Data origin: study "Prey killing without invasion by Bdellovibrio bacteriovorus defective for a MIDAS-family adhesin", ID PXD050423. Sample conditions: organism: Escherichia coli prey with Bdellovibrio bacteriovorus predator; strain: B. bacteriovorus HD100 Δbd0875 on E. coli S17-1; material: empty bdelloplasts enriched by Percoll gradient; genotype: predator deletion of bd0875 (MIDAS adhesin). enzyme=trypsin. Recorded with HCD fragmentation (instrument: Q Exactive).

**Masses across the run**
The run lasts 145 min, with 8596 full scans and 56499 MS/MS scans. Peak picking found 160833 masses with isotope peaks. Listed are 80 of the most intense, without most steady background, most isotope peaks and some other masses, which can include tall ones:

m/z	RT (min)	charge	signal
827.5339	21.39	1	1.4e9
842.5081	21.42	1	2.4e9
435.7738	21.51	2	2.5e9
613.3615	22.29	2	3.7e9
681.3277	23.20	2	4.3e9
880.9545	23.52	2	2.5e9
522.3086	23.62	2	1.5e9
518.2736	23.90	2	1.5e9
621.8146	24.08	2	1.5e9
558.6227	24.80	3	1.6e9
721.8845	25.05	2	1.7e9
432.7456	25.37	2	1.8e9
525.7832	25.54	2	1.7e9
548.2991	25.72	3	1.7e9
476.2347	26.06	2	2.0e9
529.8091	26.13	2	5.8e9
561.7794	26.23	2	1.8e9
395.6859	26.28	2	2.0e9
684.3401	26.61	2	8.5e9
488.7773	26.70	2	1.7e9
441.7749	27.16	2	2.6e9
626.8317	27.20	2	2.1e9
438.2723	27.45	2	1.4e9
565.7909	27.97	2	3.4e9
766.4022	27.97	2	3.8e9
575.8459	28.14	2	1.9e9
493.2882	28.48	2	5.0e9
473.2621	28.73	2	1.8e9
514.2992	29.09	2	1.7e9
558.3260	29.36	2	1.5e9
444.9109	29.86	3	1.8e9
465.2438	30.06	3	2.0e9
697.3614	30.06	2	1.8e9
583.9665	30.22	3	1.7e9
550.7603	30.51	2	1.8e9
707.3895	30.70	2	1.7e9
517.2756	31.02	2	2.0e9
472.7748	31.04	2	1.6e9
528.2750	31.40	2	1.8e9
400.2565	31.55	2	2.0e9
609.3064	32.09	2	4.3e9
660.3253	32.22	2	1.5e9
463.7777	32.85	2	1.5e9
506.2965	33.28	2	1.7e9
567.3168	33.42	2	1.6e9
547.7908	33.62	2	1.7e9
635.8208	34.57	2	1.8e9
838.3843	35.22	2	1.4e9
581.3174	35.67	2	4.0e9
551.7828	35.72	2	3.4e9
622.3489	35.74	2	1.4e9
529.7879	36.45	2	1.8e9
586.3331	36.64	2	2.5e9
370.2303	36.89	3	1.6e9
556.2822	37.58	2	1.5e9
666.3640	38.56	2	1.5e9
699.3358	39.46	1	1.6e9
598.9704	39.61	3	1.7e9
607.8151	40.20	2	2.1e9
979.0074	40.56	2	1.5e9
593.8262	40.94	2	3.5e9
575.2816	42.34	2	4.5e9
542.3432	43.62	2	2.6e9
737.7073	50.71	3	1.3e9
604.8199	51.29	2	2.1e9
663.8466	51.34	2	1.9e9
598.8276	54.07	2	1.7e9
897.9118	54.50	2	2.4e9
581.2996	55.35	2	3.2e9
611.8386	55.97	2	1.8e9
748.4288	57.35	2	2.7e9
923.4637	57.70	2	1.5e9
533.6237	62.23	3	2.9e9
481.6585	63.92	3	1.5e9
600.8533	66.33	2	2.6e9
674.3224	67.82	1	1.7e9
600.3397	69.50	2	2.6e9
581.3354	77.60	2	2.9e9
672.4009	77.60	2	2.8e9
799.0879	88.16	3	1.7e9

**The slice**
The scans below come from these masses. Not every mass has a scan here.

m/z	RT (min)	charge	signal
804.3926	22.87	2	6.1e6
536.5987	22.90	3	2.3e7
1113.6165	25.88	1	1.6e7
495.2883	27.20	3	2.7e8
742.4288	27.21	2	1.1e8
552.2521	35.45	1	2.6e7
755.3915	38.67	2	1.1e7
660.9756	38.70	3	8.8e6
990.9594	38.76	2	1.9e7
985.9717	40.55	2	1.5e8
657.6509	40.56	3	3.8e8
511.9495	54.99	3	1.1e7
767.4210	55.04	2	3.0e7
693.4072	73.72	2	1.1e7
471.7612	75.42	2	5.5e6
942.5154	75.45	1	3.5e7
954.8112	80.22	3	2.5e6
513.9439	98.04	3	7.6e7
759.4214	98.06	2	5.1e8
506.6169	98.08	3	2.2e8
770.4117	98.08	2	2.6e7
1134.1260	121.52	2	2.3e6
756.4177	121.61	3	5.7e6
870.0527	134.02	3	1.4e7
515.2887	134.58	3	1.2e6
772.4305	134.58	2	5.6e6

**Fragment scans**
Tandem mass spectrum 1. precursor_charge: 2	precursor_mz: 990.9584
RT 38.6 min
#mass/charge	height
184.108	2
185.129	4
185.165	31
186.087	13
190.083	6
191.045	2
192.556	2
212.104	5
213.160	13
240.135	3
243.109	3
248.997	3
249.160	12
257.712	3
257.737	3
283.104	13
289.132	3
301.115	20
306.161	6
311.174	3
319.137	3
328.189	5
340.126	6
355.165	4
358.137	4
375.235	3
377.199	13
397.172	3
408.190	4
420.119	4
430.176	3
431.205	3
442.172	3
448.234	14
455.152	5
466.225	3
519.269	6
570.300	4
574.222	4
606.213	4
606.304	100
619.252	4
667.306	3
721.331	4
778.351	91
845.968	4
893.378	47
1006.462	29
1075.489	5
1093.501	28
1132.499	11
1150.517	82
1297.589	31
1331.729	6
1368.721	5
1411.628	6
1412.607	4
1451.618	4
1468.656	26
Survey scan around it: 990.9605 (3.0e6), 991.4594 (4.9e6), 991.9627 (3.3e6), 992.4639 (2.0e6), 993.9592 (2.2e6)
Peptide call: LVDGQGNFGSIDGDSAAAMR
Match probability: 0.99
Ion assignments: 185.165 -> a2, 186.087 -> int(GQ), 213.160 -> b2, 243.109 -> int(GQG), 289.132 -> y2-NH3, 301.115 -> int(DGQ), 306.161 -> y2, 328.189 -> b3, 358.137 -> int(DGQG), 377.199 -> y3, 431.205 -> y4-NH3, 448.234 -> y4, 519.269 -> y5, 606.304 -> y6, 667.306 -> b7-NH3, 721.331 -> y7, 778.351 -> y8, 893.378 -> y9, 1006.462 -> y10, 1075.489 -> y11-H2O, 1093.501 -> y11, 1132.499 -> y12-H2O, 1150.517 -> y12, 1297.589 -> y13, 1411.628 -> y14, 1451.618 -> y15-NH3, 1468.656 -> y15

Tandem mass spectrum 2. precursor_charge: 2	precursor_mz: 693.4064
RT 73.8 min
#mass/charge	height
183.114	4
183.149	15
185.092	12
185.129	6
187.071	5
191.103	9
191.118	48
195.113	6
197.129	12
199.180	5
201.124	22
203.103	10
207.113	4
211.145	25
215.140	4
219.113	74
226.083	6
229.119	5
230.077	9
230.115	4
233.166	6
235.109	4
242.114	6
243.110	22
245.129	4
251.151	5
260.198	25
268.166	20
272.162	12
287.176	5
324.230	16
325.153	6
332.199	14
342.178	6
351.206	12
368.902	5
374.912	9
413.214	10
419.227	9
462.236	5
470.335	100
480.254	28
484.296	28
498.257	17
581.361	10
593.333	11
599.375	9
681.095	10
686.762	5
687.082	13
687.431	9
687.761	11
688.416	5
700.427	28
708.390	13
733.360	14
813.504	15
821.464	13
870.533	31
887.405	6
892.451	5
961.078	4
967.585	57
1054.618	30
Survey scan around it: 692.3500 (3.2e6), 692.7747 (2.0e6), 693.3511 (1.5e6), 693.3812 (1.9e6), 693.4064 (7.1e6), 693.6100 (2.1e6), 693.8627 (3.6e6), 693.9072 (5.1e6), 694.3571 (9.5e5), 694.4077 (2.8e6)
Peptide call: FAISPGLTEPLLK
Match probability: 0.99
Ion assignments: 183.114 -> int(IS-H2O), 183.149 -> int(PL-CO), 185.092 -> int(SP), 185.129 -> int(AI), 191.118 -> a2, 197.129 -> int(LT-H2O), 201.124 -> int(IS), 211.145 -> int(PL), 215.140 -> int(LT), 219.113 -> b2, 242.114 -> int(SPG), 260.198 -> y2, 268.166 -> int(PGL), 272.162 -> int(AIS), 324.230 -> int(PLL), 332.199 -> b3, 419.227 -> b4, 470.335 -> y4, 484.296 -> y9²⁺, 498.257 -> int(PGLTE), 599.375 -> y5, 700.427 -> y6, 813.504 -> y7, 870.533 -> y8, 967.585 -> y9, 1054.618 -> y10

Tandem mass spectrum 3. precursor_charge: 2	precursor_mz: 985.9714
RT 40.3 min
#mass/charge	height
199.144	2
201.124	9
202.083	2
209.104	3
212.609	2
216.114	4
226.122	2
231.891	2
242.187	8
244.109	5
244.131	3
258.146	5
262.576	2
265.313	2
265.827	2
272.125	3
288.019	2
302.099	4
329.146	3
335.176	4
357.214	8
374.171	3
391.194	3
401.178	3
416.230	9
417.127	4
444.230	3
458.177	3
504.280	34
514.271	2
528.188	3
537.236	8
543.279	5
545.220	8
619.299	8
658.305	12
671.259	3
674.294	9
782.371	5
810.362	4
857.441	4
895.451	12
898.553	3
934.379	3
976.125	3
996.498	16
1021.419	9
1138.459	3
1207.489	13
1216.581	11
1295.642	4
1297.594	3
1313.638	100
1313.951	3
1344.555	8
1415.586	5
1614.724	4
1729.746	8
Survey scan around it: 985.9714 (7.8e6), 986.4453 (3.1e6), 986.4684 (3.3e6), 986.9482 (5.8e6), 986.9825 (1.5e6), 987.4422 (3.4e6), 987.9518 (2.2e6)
Peptide call: LKDGEDPGYTLYDLSER
Match probability: 0.99
Ion assignments: 201.124 -> int(LS), 242.187 -> b2, 244.131 -> int(KD), 302.099 -> int(DGE), 357.214 -> b3, 374.171 -> y3-NH3, 391.194 -> y3, 417.127 -> int(DGED), 504.280 -> y4, 543.279 -> b5, 619.299 -> y5, 658.305 -> b6, 782.371 -> y6, 895.451 -> y7, 996.498 -> y8, 1216.581 -> y10, 1295.642 -> y11-H2O, 1313.638 -> y11, 1614.724 -> y14, 1729.746 -> y15

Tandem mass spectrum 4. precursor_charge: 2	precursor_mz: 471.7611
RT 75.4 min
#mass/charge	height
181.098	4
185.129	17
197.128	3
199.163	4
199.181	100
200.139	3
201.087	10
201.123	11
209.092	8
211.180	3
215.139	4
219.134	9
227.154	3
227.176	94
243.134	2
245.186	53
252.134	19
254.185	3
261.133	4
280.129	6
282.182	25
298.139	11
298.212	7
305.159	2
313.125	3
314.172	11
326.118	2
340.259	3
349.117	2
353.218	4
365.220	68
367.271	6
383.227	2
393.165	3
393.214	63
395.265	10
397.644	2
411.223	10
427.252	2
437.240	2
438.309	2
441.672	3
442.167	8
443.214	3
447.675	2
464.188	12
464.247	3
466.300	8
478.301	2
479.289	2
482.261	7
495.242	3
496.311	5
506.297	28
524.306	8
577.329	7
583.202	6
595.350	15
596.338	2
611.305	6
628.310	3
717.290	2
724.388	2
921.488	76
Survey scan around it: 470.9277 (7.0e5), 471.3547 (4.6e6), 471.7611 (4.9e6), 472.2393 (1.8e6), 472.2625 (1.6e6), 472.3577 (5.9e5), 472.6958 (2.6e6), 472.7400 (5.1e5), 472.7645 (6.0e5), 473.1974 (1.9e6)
Peptide call: EPAILAEIS
Match probability: 0.98
Ion assignments: 201.123 -> y2-H2O, 209.092 -> b2-H2O, 219.134 -> y2, 280.129 -> b3-H2O, 282.182 -> int(PAI), 298.139 -> b3, 298.212 -> int(AIL), 314.172 -> int(LAE), 383.227 -> a4, 393.214 -> b4-H2O, 395.265 -> int(PAIL), 411.223 -> b4, 427.252 -> int(ILAE), 466.300 -> int(PAILA), 496.311 -> a5, 506.297 -> b5-H2O, 524.306 -> b5, 577.329 -> b6-H2O, 595.350 -> b6, 724.388 -> b7

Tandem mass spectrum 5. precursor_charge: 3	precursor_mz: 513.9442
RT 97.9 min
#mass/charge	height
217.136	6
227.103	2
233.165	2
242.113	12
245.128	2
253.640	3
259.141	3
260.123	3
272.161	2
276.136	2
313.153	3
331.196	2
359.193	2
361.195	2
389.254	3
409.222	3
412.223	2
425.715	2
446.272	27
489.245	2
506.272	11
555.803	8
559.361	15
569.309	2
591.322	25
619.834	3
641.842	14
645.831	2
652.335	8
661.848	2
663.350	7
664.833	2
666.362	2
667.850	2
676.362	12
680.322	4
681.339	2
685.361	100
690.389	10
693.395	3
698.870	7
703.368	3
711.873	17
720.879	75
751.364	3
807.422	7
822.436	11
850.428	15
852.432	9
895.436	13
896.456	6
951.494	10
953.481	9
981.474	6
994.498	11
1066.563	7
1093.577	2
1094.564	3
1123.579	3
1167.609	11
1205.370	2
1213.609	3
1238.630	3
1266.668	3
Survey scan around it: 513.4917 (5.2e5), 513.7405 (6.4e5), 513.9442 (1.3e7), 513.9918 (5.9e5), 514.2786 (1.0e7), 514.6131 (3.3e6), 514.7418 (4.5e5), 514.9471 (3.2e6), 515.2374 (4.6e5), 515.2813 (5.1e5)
Peptide call: VASTAVVAEMLGLTR + a sodium ion in place of a proton (+21.982 Da) (site open)
Match probability: 0.90
Ion assignments: 242.113 -> int(AST-H2O), 259.141 -> y2-NH3, 260.123 -> int(AST), 272.161 -> int(TAV), 331.196 -> a4, 359.193 -> b4, 389.254 -> y3, 412.223 -> b5-H2O, 446.272 -> y4, 506.272 -> y9²⁺, 555.803 -> y10²⁺, 559.361 -> y5, 591.322 -> y11²⁺, 641.842 -> y12²⁺, 676.362 -> y13-H2O²⁺, 685.361 -> y13²⁺, 690.389 -> y6, 711.873 -> y14-H2O²⁺, 720.879 -> y14²⁺, 822.436 -> a9, 850.428 -> b9, 895.436 -> y8-NH3, 953.481 -> a10, 981.474 -> b10, 994.498 -> y9-NH3, 1066.563 -> a11, 1093.577 -> y10-NH3, 1094.564 -> b11

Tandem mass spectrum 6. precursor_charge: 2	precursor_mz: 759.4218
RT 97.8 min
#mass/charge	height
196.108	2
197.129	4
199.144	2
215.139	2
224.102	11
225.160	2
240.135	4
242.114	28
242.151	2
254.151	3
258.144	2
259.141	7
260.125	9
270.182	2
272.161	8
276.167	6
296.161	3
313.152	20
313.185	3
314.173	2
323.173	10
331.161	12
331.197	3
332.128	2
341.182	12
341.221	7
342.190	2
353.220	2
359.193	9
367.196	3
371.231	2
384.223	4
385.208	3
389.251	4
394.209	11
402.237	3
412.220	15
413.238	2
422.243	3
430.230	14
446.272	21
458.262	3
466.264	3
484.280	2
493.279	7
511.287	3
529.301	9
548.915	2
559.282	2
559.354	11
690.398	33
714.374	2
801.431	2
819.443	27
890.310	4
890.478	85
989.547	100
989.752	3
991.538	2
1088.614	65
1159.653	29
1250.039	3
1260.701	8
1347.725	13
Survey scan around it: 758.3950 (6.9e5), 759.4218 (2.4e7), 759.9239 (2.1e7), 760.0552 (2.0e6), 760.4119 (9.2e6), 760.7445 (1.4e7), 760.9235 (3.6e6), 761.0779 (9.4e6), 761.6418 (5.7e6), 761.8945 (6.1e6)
Relative to scan 5, the neutral mass is about 21.98 Da lighter. Recurring here: scan 5's b4, y3, y4, y5 and y6.
Peptide call: VASTAVVAEMLGLTR
Match probability: 0.99
Ion assignments: 197.129 -> int(LT-H2O), 199.144 -> int(VV), 215.139 -> int(LT), 240.135 -> b3-H2O, 242.114 -> int(AST-H2O), 254.151 -> int(TAV-H2O), 258.144 -> b3, 259.141 -> y2-NH3, 260.125 -> int(AST), 270.182 -> int(AVV), 272.161 -> int(TAV), 276.167 -> y2, 331.161 -> int(ASTA), 331.197 -> a4, 332.128 -> int(AEM), 341.182 -> b4-H2O, 341.221 -> int(AVVA), 359.193 -> b4, 371.231 -> int(TAVV), 389.251 -> y3, 402.237 -> a5, 412.220 -> b5-H2O, 430.230 -> b5, 446.272 -> y4, 511.287 -> b6-H2O, 529.301 -> b6, 559.354 -> y5, 690.398 -> y6, 801.431 -> y7-H2O, 819.443 -> y7, 890.478 -> y8, 989.547 -> y9, 1088.614 -> y10, 1159.653 -> y11, 1260.701 -> y12, 1347.725 -> y13

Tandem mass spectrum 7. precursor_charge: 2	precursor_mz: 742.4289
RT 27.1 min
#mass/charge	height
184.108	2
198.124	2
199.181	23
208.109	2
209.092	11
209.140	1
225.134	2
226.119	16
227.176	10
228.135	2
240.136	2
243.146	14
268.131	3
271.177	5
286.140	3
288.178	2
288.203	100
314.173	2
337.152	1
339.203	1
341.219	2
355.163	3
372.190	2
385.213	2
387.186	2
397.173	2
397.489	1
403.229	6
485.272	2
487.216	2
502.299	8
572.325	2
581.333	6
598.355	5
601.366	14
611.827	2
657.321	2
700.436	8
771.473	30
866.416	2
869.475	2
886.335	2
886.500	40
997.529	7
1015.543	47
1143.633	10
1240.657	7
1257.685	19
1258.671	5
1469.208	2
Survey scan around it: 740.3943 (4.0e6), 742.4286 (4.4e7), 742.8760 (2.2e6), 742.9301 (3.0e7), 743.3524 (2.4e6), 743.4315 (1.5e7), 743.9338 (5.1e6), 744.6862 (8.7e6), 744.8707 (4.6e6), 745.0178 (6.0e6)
Peptide call: LINKEDAVVVDLR
Match probability: 0.99
Ion assignments: 199.181 -> a2, 227.176 -> b2, 228.135 -> int(IN), 243.146 -> int(NK), 271.177 -> y2-NH3, 286.140 -> int(DAV), 288.203 -> y2, 314.173 -> int(VVD), 341.219 -> b3, 372.190 -> int(NKE), 403.229 -> y3, 485.272 -> y4-NH3, 487.216 -> int(NKED), 502.299 -> y4, 572.325 -> y10²⁺, 581.333 -> b5-NH3, 598.355 -> b5, 601.366 -> y5, 700.436 -> y6, 771.473 -> y7, 869.475 -> y8-NH3, 886.500 -> y8, 997.529 -> y9-H2O, 1015.543 -> y9, 1143.633 -> y10, 1240.657 -> y11-NH3, 1257.685 -> y11

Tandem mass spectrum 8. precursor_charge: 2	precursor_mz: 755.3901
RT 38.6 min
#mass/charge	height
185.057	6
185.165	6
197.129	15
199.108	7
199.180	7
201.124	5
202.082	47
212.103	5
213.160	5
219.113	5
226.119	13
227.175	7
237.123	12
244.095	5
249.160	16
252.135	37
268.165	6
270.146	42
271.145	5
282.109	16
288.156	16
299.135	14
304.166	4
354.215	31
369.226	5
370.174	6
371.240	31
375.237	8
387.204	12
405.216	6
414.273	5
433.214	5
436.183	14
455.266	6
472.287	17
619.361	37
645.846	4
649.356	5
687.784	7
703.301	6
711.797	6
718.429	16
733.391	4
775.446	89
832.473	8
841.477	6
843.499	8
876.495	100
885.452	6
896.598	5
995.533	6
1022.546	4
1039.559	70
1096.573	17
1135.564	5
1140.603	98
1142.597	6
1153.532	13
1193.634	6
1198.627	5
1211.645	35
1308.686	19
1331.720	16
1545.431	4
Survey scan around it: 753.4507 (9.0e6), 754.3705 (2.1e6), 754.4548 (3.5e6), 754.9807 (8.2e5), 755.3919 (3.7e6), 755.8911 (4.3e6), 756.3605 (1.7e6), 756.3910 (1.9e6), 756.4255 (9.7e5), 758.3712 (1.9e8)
Peptide call: SNPATYTGVFTPVR
Match probability: 0.99
Ion assignments: 185.057 -> b2-NH3, 197.129 -> int(PV), 199.108 -> int(TP), 202.082 -> b2, 212.103 -> int(NP), 252.135 -> int(PAT-H2O), 270.146 -> int(PAT), 282.109 -> b3-NH3, 299.135 -> b3, 304.166 -> int(GVF), 354.215 -> y3-NH3, 370.174 -> b4, 371.240 -> y3, 405.216 -> int(TGVF), 455.266 -> y4-NH3, 472.287 -> y4, 619.361 -> y5, 645.846 -> y12-H2O²⁺, 718.429 -> y6, 775.446 -> y7, 876.495 -> y8, 1039.559 -> y9, 1140.603 -> y10, 1193.634 -> y11-H2O, 1211.645 -> y11, 1308.686 -> y12

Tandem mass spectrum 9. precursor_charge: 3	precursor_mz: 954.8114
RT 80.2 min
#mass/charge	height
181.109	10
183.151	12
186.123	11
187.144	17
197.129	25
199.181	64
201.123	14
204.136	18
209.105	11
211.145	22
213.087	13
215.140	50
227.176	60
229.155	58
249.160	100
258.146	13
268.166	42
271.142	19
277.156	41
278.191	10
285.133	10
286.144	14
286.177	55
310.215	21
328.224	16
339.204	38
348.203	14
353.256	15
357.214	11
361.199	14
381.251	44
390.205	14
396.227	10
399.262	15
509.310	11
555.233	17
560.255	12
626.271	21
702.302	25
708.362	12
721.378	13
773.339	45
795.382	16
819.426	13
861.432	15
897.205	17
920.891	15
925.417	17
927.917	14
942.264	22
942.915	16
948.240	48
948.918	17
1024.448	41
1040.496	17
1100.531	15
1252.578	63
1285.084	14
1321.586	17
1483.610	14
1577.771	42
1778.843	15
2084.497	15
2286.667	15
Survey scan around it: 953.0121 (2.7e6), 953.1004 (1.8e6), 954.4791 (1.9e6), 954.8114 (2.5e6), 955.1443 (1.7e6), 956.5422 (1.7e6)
Peptide call: LLTALAGMSAAHFPVEPDSGTTQEAHPL as its M+1 isotope
Match probability: 0.90
Ion assignments: 199.181 -> a2, 211.145 -> y2-H2O, 227.176 -> b2, 229.155 -> y2, 268.166 -> int(LTA-H2O), 286.177 -> int(LTA), 310.215 -> b3-H2O, 328.224 -> b3, 348.203 -> y3-H2O, 357.214 -> int(TALA), 381.251 -> b4-H2O, 399.262 -> b4, 1040.496 -> y10, 1252.578 -> y12

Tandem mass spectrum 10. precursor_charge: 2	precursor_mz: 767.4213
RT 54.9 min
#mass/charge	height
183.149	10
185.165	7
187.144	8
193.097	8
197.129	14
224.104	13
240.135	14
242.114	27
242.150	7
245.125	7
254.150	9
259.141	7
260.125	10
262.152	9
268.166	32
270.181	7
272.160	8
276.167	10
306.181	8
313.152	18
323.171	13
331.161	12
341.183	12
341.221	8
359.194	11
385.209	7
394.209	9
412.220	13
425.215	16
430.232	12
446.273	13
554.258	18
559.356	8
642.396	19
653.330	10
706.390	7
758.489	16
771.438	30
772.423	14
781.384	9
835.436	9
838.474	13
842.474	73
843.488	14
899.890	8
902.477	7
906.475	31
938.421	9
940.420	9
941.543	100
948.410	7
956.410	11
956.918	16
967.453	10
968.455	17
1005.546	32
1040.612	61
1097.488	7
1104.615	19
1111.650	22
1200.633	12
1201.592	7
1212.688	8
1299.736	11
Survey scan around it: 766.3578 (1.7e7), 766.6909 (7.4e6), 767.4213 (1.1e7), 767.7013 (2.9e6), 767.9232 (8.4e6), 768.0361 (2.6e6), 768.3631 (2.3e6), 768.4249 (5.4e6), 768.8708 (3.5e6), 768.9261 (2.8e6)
Compared with scan 6, the neutral mass is about 16.00 Da heavier. The peaks in common include scan 6's b4, b5, y2, y4 and y5. Moved by the same mass: scan 6's y6 to 706.390, y7 to 835.436, y8 to 906.475, y9 to 1005.546, y10 to 1104.615.
Peptide call: VASTAVVAEM(+15.99)LGLTR
Match probability: 0.99
Ion assignments: 240.135 -> b3-H2O, 259.141 -> y2-NH3, 276.167 -> y2, 341.183 -> b4-H2O, 359.194 -> b4, 412.220 -> b5-H2O, 430.232 -> b5, 446.273 -> y4, 559.356 -> y5, 642.396 -> y6-CH4SO, 706.390 -> y6, 771.438 -> y7-CH4SO, 835.436 -> y7, 842.474 -> y8-CH4SO, 906.475 -> y8, 941.543 -> y9-CH4SO, 1005.546 -> y9, 1040.612 -> y10-CH4SO, 1104.615 -> y10, 1111.650 -> y11-CH4SO, 1299.736 -> y13-CH4SO

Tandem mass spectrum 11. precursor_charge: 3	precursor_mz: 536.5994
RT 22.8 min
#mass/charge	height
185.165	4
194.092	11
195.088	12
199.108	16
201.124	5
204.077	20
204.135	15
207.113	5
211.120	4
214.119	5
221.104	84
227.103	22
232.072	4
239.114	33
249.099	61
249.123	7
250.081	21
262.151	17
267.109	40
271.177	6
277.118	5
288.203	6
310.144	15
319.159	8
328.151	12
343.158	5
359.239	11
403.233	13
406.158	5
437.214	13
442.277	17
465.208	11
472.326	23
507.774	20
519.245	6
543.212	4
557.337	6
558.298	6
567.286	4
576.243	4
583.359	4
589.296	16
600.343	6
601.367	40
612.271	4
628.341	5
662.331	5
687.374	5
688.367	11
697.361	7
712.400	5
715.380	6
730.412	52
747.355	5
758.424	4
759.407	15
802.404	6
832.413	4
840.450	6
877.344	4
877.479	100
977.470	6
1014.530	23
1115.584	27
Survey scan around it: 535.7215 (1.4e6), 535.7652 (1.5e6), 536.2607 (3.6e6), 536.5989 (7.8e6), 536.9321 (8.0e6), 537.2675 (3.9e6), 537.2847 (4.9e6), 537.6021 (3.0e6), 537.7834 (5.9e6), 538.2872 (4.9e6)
Peptide call: EHPETHFEELALR
Match probability: 0.99
Ion assignments: 199.108 -> int(PE-CO), 227.103 -> int(PE), 239.114 -> a2, 249.099 -> b2-H2O, 249.123 -> int(FE-CO), 267.109 -> b2, 271.177 -> y2-NH3, 277.118 -> int(FE), 288.203 -> y2, 328.151 -> int(PET), 359.239 -> y3, 406.158 -> int(FEE), 465.208 -> int(HPET), 472.326 -> y4, 507.774 -> y8²⁺, 519.245 -> int(FEEL), 558.298 -> y9²⁺, 576.243 -> b5-H2O, 583.359 -> y5-H2O, 601.367 -> y5, 662.331 -> y11-H2O²⁺, 712.400 -> y6-H2O, 730.412 -> y6, 877.479 -> y7, 1014.530 -> y8, 1115.584 -> y9

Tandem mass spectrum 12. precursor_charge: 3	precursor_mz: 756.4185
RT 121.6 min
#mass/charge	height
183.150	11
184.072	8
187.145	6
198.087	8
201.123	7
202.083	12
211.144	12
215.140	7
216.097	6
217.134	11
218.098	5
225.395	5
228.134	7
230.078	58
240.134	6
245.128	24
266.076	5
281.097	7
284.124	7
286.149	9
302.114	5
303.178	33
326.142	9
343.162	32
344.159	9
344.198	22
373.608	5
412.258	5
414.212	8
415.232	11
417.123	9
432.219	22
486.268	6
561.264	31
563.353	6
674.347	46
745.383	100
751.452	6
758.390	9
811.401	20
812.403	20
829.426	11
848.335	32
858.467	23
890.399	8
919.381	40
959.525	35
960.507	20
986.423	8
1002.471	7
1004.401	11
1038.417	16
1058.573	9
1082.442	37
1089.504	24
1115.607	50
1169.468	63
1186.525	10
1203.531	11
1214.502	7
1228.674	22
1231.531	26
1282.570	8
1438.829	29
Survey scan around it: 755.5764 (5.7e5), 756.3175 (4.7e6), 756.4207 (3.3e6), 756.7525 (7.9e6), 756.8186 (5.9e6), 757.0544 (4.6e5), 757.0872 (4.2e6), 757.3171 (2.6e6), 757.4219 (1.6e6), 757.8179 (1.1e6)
Peptide call: NTQPFVAAPILGVTLALEEQR
Match probability: 0.99
Ion assignments: 183.150 -> int(PI-CO), 187.145 -> int(TL-CO), 198.087 -> b2-H2O, 201.123 -> int(VT), 211.144 -> int(PI), 215.140 -> int(TL), 216.097 -> b2, 217.134 -> int(PF-CO), 240.134 -> int(AAP), 245.128 -> int(PF), 286.149 -> y2-NH3, 303.178 -> y2, 326.142 -> b3-H2O, 344.159 -> b3, 344.198 -> int(PFV), 414.212 -> y3-H2O, 415.232 -> int(PFVA), 432.219 -> y3, 486.268 -> int(PFVAA), 561.264 -> y4, 674.347 -> y5, 745.383 -> y6, 758.390 -> b7, 811.401 -> b8-H2O, 812.403 -> b8-NH3, 829.426 -> b8, 858.467 -> y7, 959.525 -> y8, 1058.573 -> y9, 1115.607 -> y10, 1228.674 -> y11, 1438.829 -> y13

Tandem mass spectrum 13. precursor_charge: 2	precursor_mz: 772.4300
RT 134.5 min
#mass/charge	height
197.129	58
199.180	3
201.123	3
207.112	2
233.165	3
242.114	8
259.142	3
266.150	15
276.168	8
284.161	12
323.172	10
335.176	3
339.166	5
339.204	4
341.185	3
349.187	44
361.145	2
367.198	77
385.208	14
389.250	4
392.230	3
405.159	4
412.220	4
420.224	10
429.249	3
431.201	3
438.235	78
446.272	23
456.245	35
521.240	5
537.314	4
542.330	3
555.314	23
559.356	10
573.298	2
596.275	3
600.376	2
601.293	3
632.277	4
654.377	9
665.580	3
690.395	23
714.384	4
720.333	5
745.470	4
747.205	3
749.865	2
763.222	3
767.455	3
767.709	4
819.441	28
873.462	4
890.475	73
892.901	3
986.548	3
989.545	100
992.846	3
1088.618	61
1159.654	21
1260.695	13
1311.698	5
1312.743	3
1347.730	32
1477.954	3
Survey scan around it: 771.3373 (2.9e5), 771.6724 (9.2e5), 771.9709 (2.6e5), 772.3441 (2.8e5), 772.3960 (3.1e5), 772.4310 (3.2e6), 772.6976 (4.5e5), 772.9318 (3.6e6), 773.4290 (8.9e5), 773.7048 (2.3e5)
Against scan 6, this peptide measures about 26.02 Da heavier. Recurring here: scan 6's y6, y7, y8, y9, y10, y11, y12 and y13. Shifted by that mass: scan 6's b3 to 284.161, b4 to 385.208, b5 to 456.245, b6 to 555.314.
Peptide call: (+26.02)-VASTAVVAEMLGLTR
Match probability: 0.90
Ion assignments: 197.129 -> b2, 259.142 -> y2-NH3, 266.150 -> b3-H2O, 276.168 -> y2, 284.161 -> b3, 367.198 -> b4-H2O, 385.208 -> b4, 389.250 -> y3, 429.249 -> y4-NH3, 438.235 -> b5-H2O, 446.272 -> y4, 456.245 -> b5, 542.330 -> y5-NH3, 555.314 -> b6, 559.356 -> y5, 654.377 -> b7, 690.395 -> y6, 819.441 -> y7, 890.475 -> y8, 989.545 -> y9, 1088.618 -> y10, 1159.654 -> y11, 1260.695 -> y12, 1347.730 -> y13

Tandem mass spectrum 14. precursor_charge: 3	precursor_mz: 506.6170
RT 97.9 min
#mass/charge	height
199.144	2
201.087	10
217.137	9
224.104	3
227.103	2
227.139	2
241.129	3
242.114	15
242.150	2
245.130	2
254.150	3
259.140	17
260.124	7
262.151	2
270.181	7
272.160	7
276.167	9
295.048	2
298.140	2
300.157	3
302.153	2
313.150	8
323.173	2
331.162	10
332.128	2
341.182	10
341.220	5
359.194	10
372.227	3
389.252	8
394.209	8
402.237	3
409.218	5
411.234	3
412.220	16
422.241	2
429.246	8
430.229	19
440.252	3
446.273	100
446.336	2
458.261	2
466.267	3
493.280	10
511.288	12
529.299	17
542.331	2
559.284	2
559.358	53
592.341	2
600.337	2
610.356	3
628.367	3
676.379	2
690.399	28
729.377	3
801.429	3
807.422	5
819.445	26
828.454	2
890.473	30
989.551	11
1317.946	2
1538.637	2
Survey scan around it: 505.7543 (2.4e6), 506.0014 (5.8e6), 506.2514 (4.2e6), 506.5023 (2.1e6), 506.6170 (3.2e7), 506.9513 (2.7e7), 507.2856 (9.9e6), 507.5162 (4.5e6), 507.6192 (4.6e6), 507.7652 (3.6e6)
Same neutral mass as scan 6, in a different charge state and at about the same time. Recurring here: scan 6's y2, y3, y4, y5, y6, y7, y8 and y9.
Peptide call: VASTAVVAEMLGLTR
Match probability: 0.98
Ion assignments: 199.144 -> int(VV), 201.087 -> int(AE), 242.114 -> int(AST-H2O), 254.150 -> int(TAV-H2O), 259.140 -> y2-NH3, 260.124 -> int(AST), 270.181 -> int(AVV), 272.160 -> int(TAV), 276.167 -> y2, 300.157 -> int(VAE), 302.153 -> int(MLG), 331.162 -> int(ASTA), 332.128 -> int(AEM), 341.182 -> b4-H2O, 341.220 -> int(AVVA), 359.194 -> b4, 372.227 -> y3-NH3, 389.252 -> y3, 402.237 -> a5, 412.220 -> b5-H2O, 429.246 -> y4-NH3, 430.229 -> b5, 446.273 -> y4, 511.288 -> b6-H2O, 529.299 -> b6, 542.331 -> y5-NH3, 559.358 -> y5, 610.356 -> b7-H2O, 628.367 -> b7, 690.399 -> y6, 801.429 -> y7-H2O, 819.445 -> y7, 828.454 -> b9, 890.473 -> y8, 989.551 -> y9

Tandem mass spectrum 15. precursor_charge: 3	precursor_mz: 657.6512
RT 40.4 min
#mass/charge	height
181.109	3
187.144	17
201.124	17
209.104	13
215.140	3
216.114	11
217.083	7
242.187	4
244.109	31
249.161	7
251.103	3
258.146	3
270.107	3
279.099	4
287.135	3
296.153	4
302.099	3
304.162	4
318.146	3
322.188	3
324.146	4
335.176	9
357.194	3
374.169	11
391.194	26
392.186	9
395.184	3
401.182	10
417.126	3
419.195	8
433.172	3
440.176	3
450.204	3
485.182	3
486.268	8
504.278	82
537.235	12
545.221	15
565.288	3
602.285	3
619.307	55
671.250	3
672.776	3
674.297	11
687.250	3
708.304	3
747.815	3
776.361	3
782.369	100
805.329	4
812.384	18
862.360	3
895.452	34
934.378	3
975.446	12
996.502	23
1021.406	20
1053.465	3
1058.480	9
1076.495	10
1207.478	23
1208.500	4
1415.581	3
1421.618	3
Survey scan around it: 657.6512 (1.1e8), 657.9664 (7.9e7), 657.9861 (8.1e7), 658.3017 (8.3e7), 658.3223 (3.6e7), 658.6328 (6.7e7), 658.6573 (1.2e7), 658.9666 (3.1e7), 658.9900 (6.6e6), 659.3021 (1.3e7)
Same neutral mass as scan 3, in a different charge state and at about the same time. The peaks in common include that scan's b2, y3, y4, y5, y6, y7 and y8.
Peptide call: LKDGEDPGYTLYDLSER
Match probability: 0.99
Ion assignments: 187.144 -> int(TL-CO), 215.140 -> int(TL), 217.083 -> int(SE), 242.187 -> b2, 251.103 -> int(YD-CO), 270.107 -> int(DPG), 279.099 -> int(YD), 287.135 -> y2-NH3, 302.099 -> int(DGE), 304.162 -> y2, 318.146 -> int(PGY), 374.169 -> y3-NH3, 391.194 -> y3, 417.126 -> int(DGED), 419.195 -> int(PGYT), 433.172 -> int(DPGY), 486.268 -> y4-H2O, 504.278 -> y4, 602.285 -> y5-NH3, 619.307 -> y5, 782.369 -> y6, 812.384 -> b8, 895.452 -> y7, 975.446 -> b9, 996.502 -> y8, 1058.480 -> b10-H2O, 1076.495 -> b10
Another precursor seems to contribute: TVGWIAHWSEMHSDGMK/3 at m/z 657.96, with 201.124 -> b2, 258.146 -> b3, 335.176 -> y3, 450.204 -> y4, 537.235 -> y5, 674.297 -> y6, 934.378 -> y8, 1021.406 -> y9, 1415.581 -> y12

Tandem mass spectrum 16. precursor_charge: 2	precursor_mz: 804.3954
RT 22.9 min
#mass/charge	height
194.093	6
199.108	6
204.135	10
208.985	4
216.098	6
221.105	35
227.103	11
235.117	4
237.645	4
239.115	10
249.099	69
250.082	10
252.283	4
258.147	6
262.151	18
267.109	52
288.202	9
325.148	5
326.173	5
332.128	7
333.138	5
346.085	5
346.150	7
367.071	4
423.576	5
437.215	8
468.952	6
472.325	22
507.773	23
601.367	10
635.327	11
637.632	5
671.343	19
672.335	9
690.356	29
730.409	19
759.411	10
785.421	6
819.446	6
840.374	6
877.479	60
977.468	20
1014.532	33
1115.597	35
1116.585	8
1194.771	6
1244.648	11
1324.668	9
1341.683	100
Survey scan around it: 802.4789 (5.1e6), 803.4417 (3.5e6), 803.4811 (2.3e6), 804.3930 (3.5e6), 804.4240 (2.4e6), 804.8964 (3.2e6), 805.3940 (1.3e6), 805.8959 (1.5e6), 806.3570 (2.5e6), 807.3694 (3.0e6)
The same neutral mass as scan 11, at another charge and at about the same time. Recurring here: that scan's b2, y2, y4, y5, y6, y7, y8 and y8²⁺.
Peptide call: EHPETHFEELALR
Match probability: 0.99
Ion assignments: 199.108 -> int(PE-CO), 227.103 -> int(PE), 235.117 -> int(HP), 239.115 -> a2, 249.099 -> b2-H2O, 267.109 -> b2, 288.202 -> y2, 346.150 -> b3-H2O, 472.325 -> y4, 507.773 -> y8²⁺, 601.367 -> y5, 671.343 -> y11²⁺, 730.409 -> y6, 877.479 -> y7, 1014.532 -> y8, 1341.683 -> y11

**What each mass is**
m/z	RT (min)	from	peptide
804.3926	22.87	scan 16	EHPETHFEELALR
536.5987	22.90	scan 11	EHPETHFEELALR
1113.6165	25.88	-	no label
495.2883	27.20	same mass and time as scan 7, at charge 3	LINKEDAVVVDLR
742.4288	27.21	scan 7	LINKEDAVVVDLR
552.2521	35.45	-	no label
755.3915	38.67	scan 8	SNPATYTGVFTPVR
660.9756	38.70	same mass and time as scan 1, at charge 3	LVDGQGNFGSIDGDSAAAMR
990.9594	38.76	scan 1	LVDGQGNFGSIDGDSAAAMR
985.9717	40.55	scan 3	LKDGEDPGYTLYDLSER
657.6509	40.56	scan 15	LKDGEDPGYTLYDLSER
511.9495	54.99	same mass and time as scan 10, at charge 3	VASTAVVAEM(+15.99)LGLTR
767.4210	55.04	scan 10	VASTAVVAEM(+15.99)LGLTR
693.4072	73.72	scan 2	FAISPGLTEPLLK
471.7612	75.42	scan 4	EPAILAEIS
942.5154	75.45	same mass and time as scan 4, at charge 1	EPAILAEIS
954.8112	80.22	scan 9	LLTALAGMSAAHFPVEPDSGTTQEAHPL as its M+1 isotope
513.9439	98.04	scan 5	VASTAVVAEMLGLTR + a sodium ion in place of a proton (+21.982 Da) (site open)
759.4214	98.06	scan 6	VASTAVVAEMLGLTR
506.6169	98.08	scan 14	VASTAVVAEMLGLTR
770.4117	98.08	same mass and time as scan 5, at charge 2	VASTAVVAEMLGLTR with a sodium ion in place of a proton (+21.982 Da) (unlocalised)
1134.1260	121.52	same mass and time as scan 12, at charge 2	NTQPFVAAPILGVTLALEEQR
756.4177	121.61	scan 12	NTQPFVAAPILGVTLALEEQR
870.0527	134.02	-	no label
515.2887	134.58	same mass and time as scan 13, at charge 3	(+26.02)-VASTAVVAEMLGLTR
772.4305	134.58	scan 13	(+26.02)-VASTAVVAEMLGLTR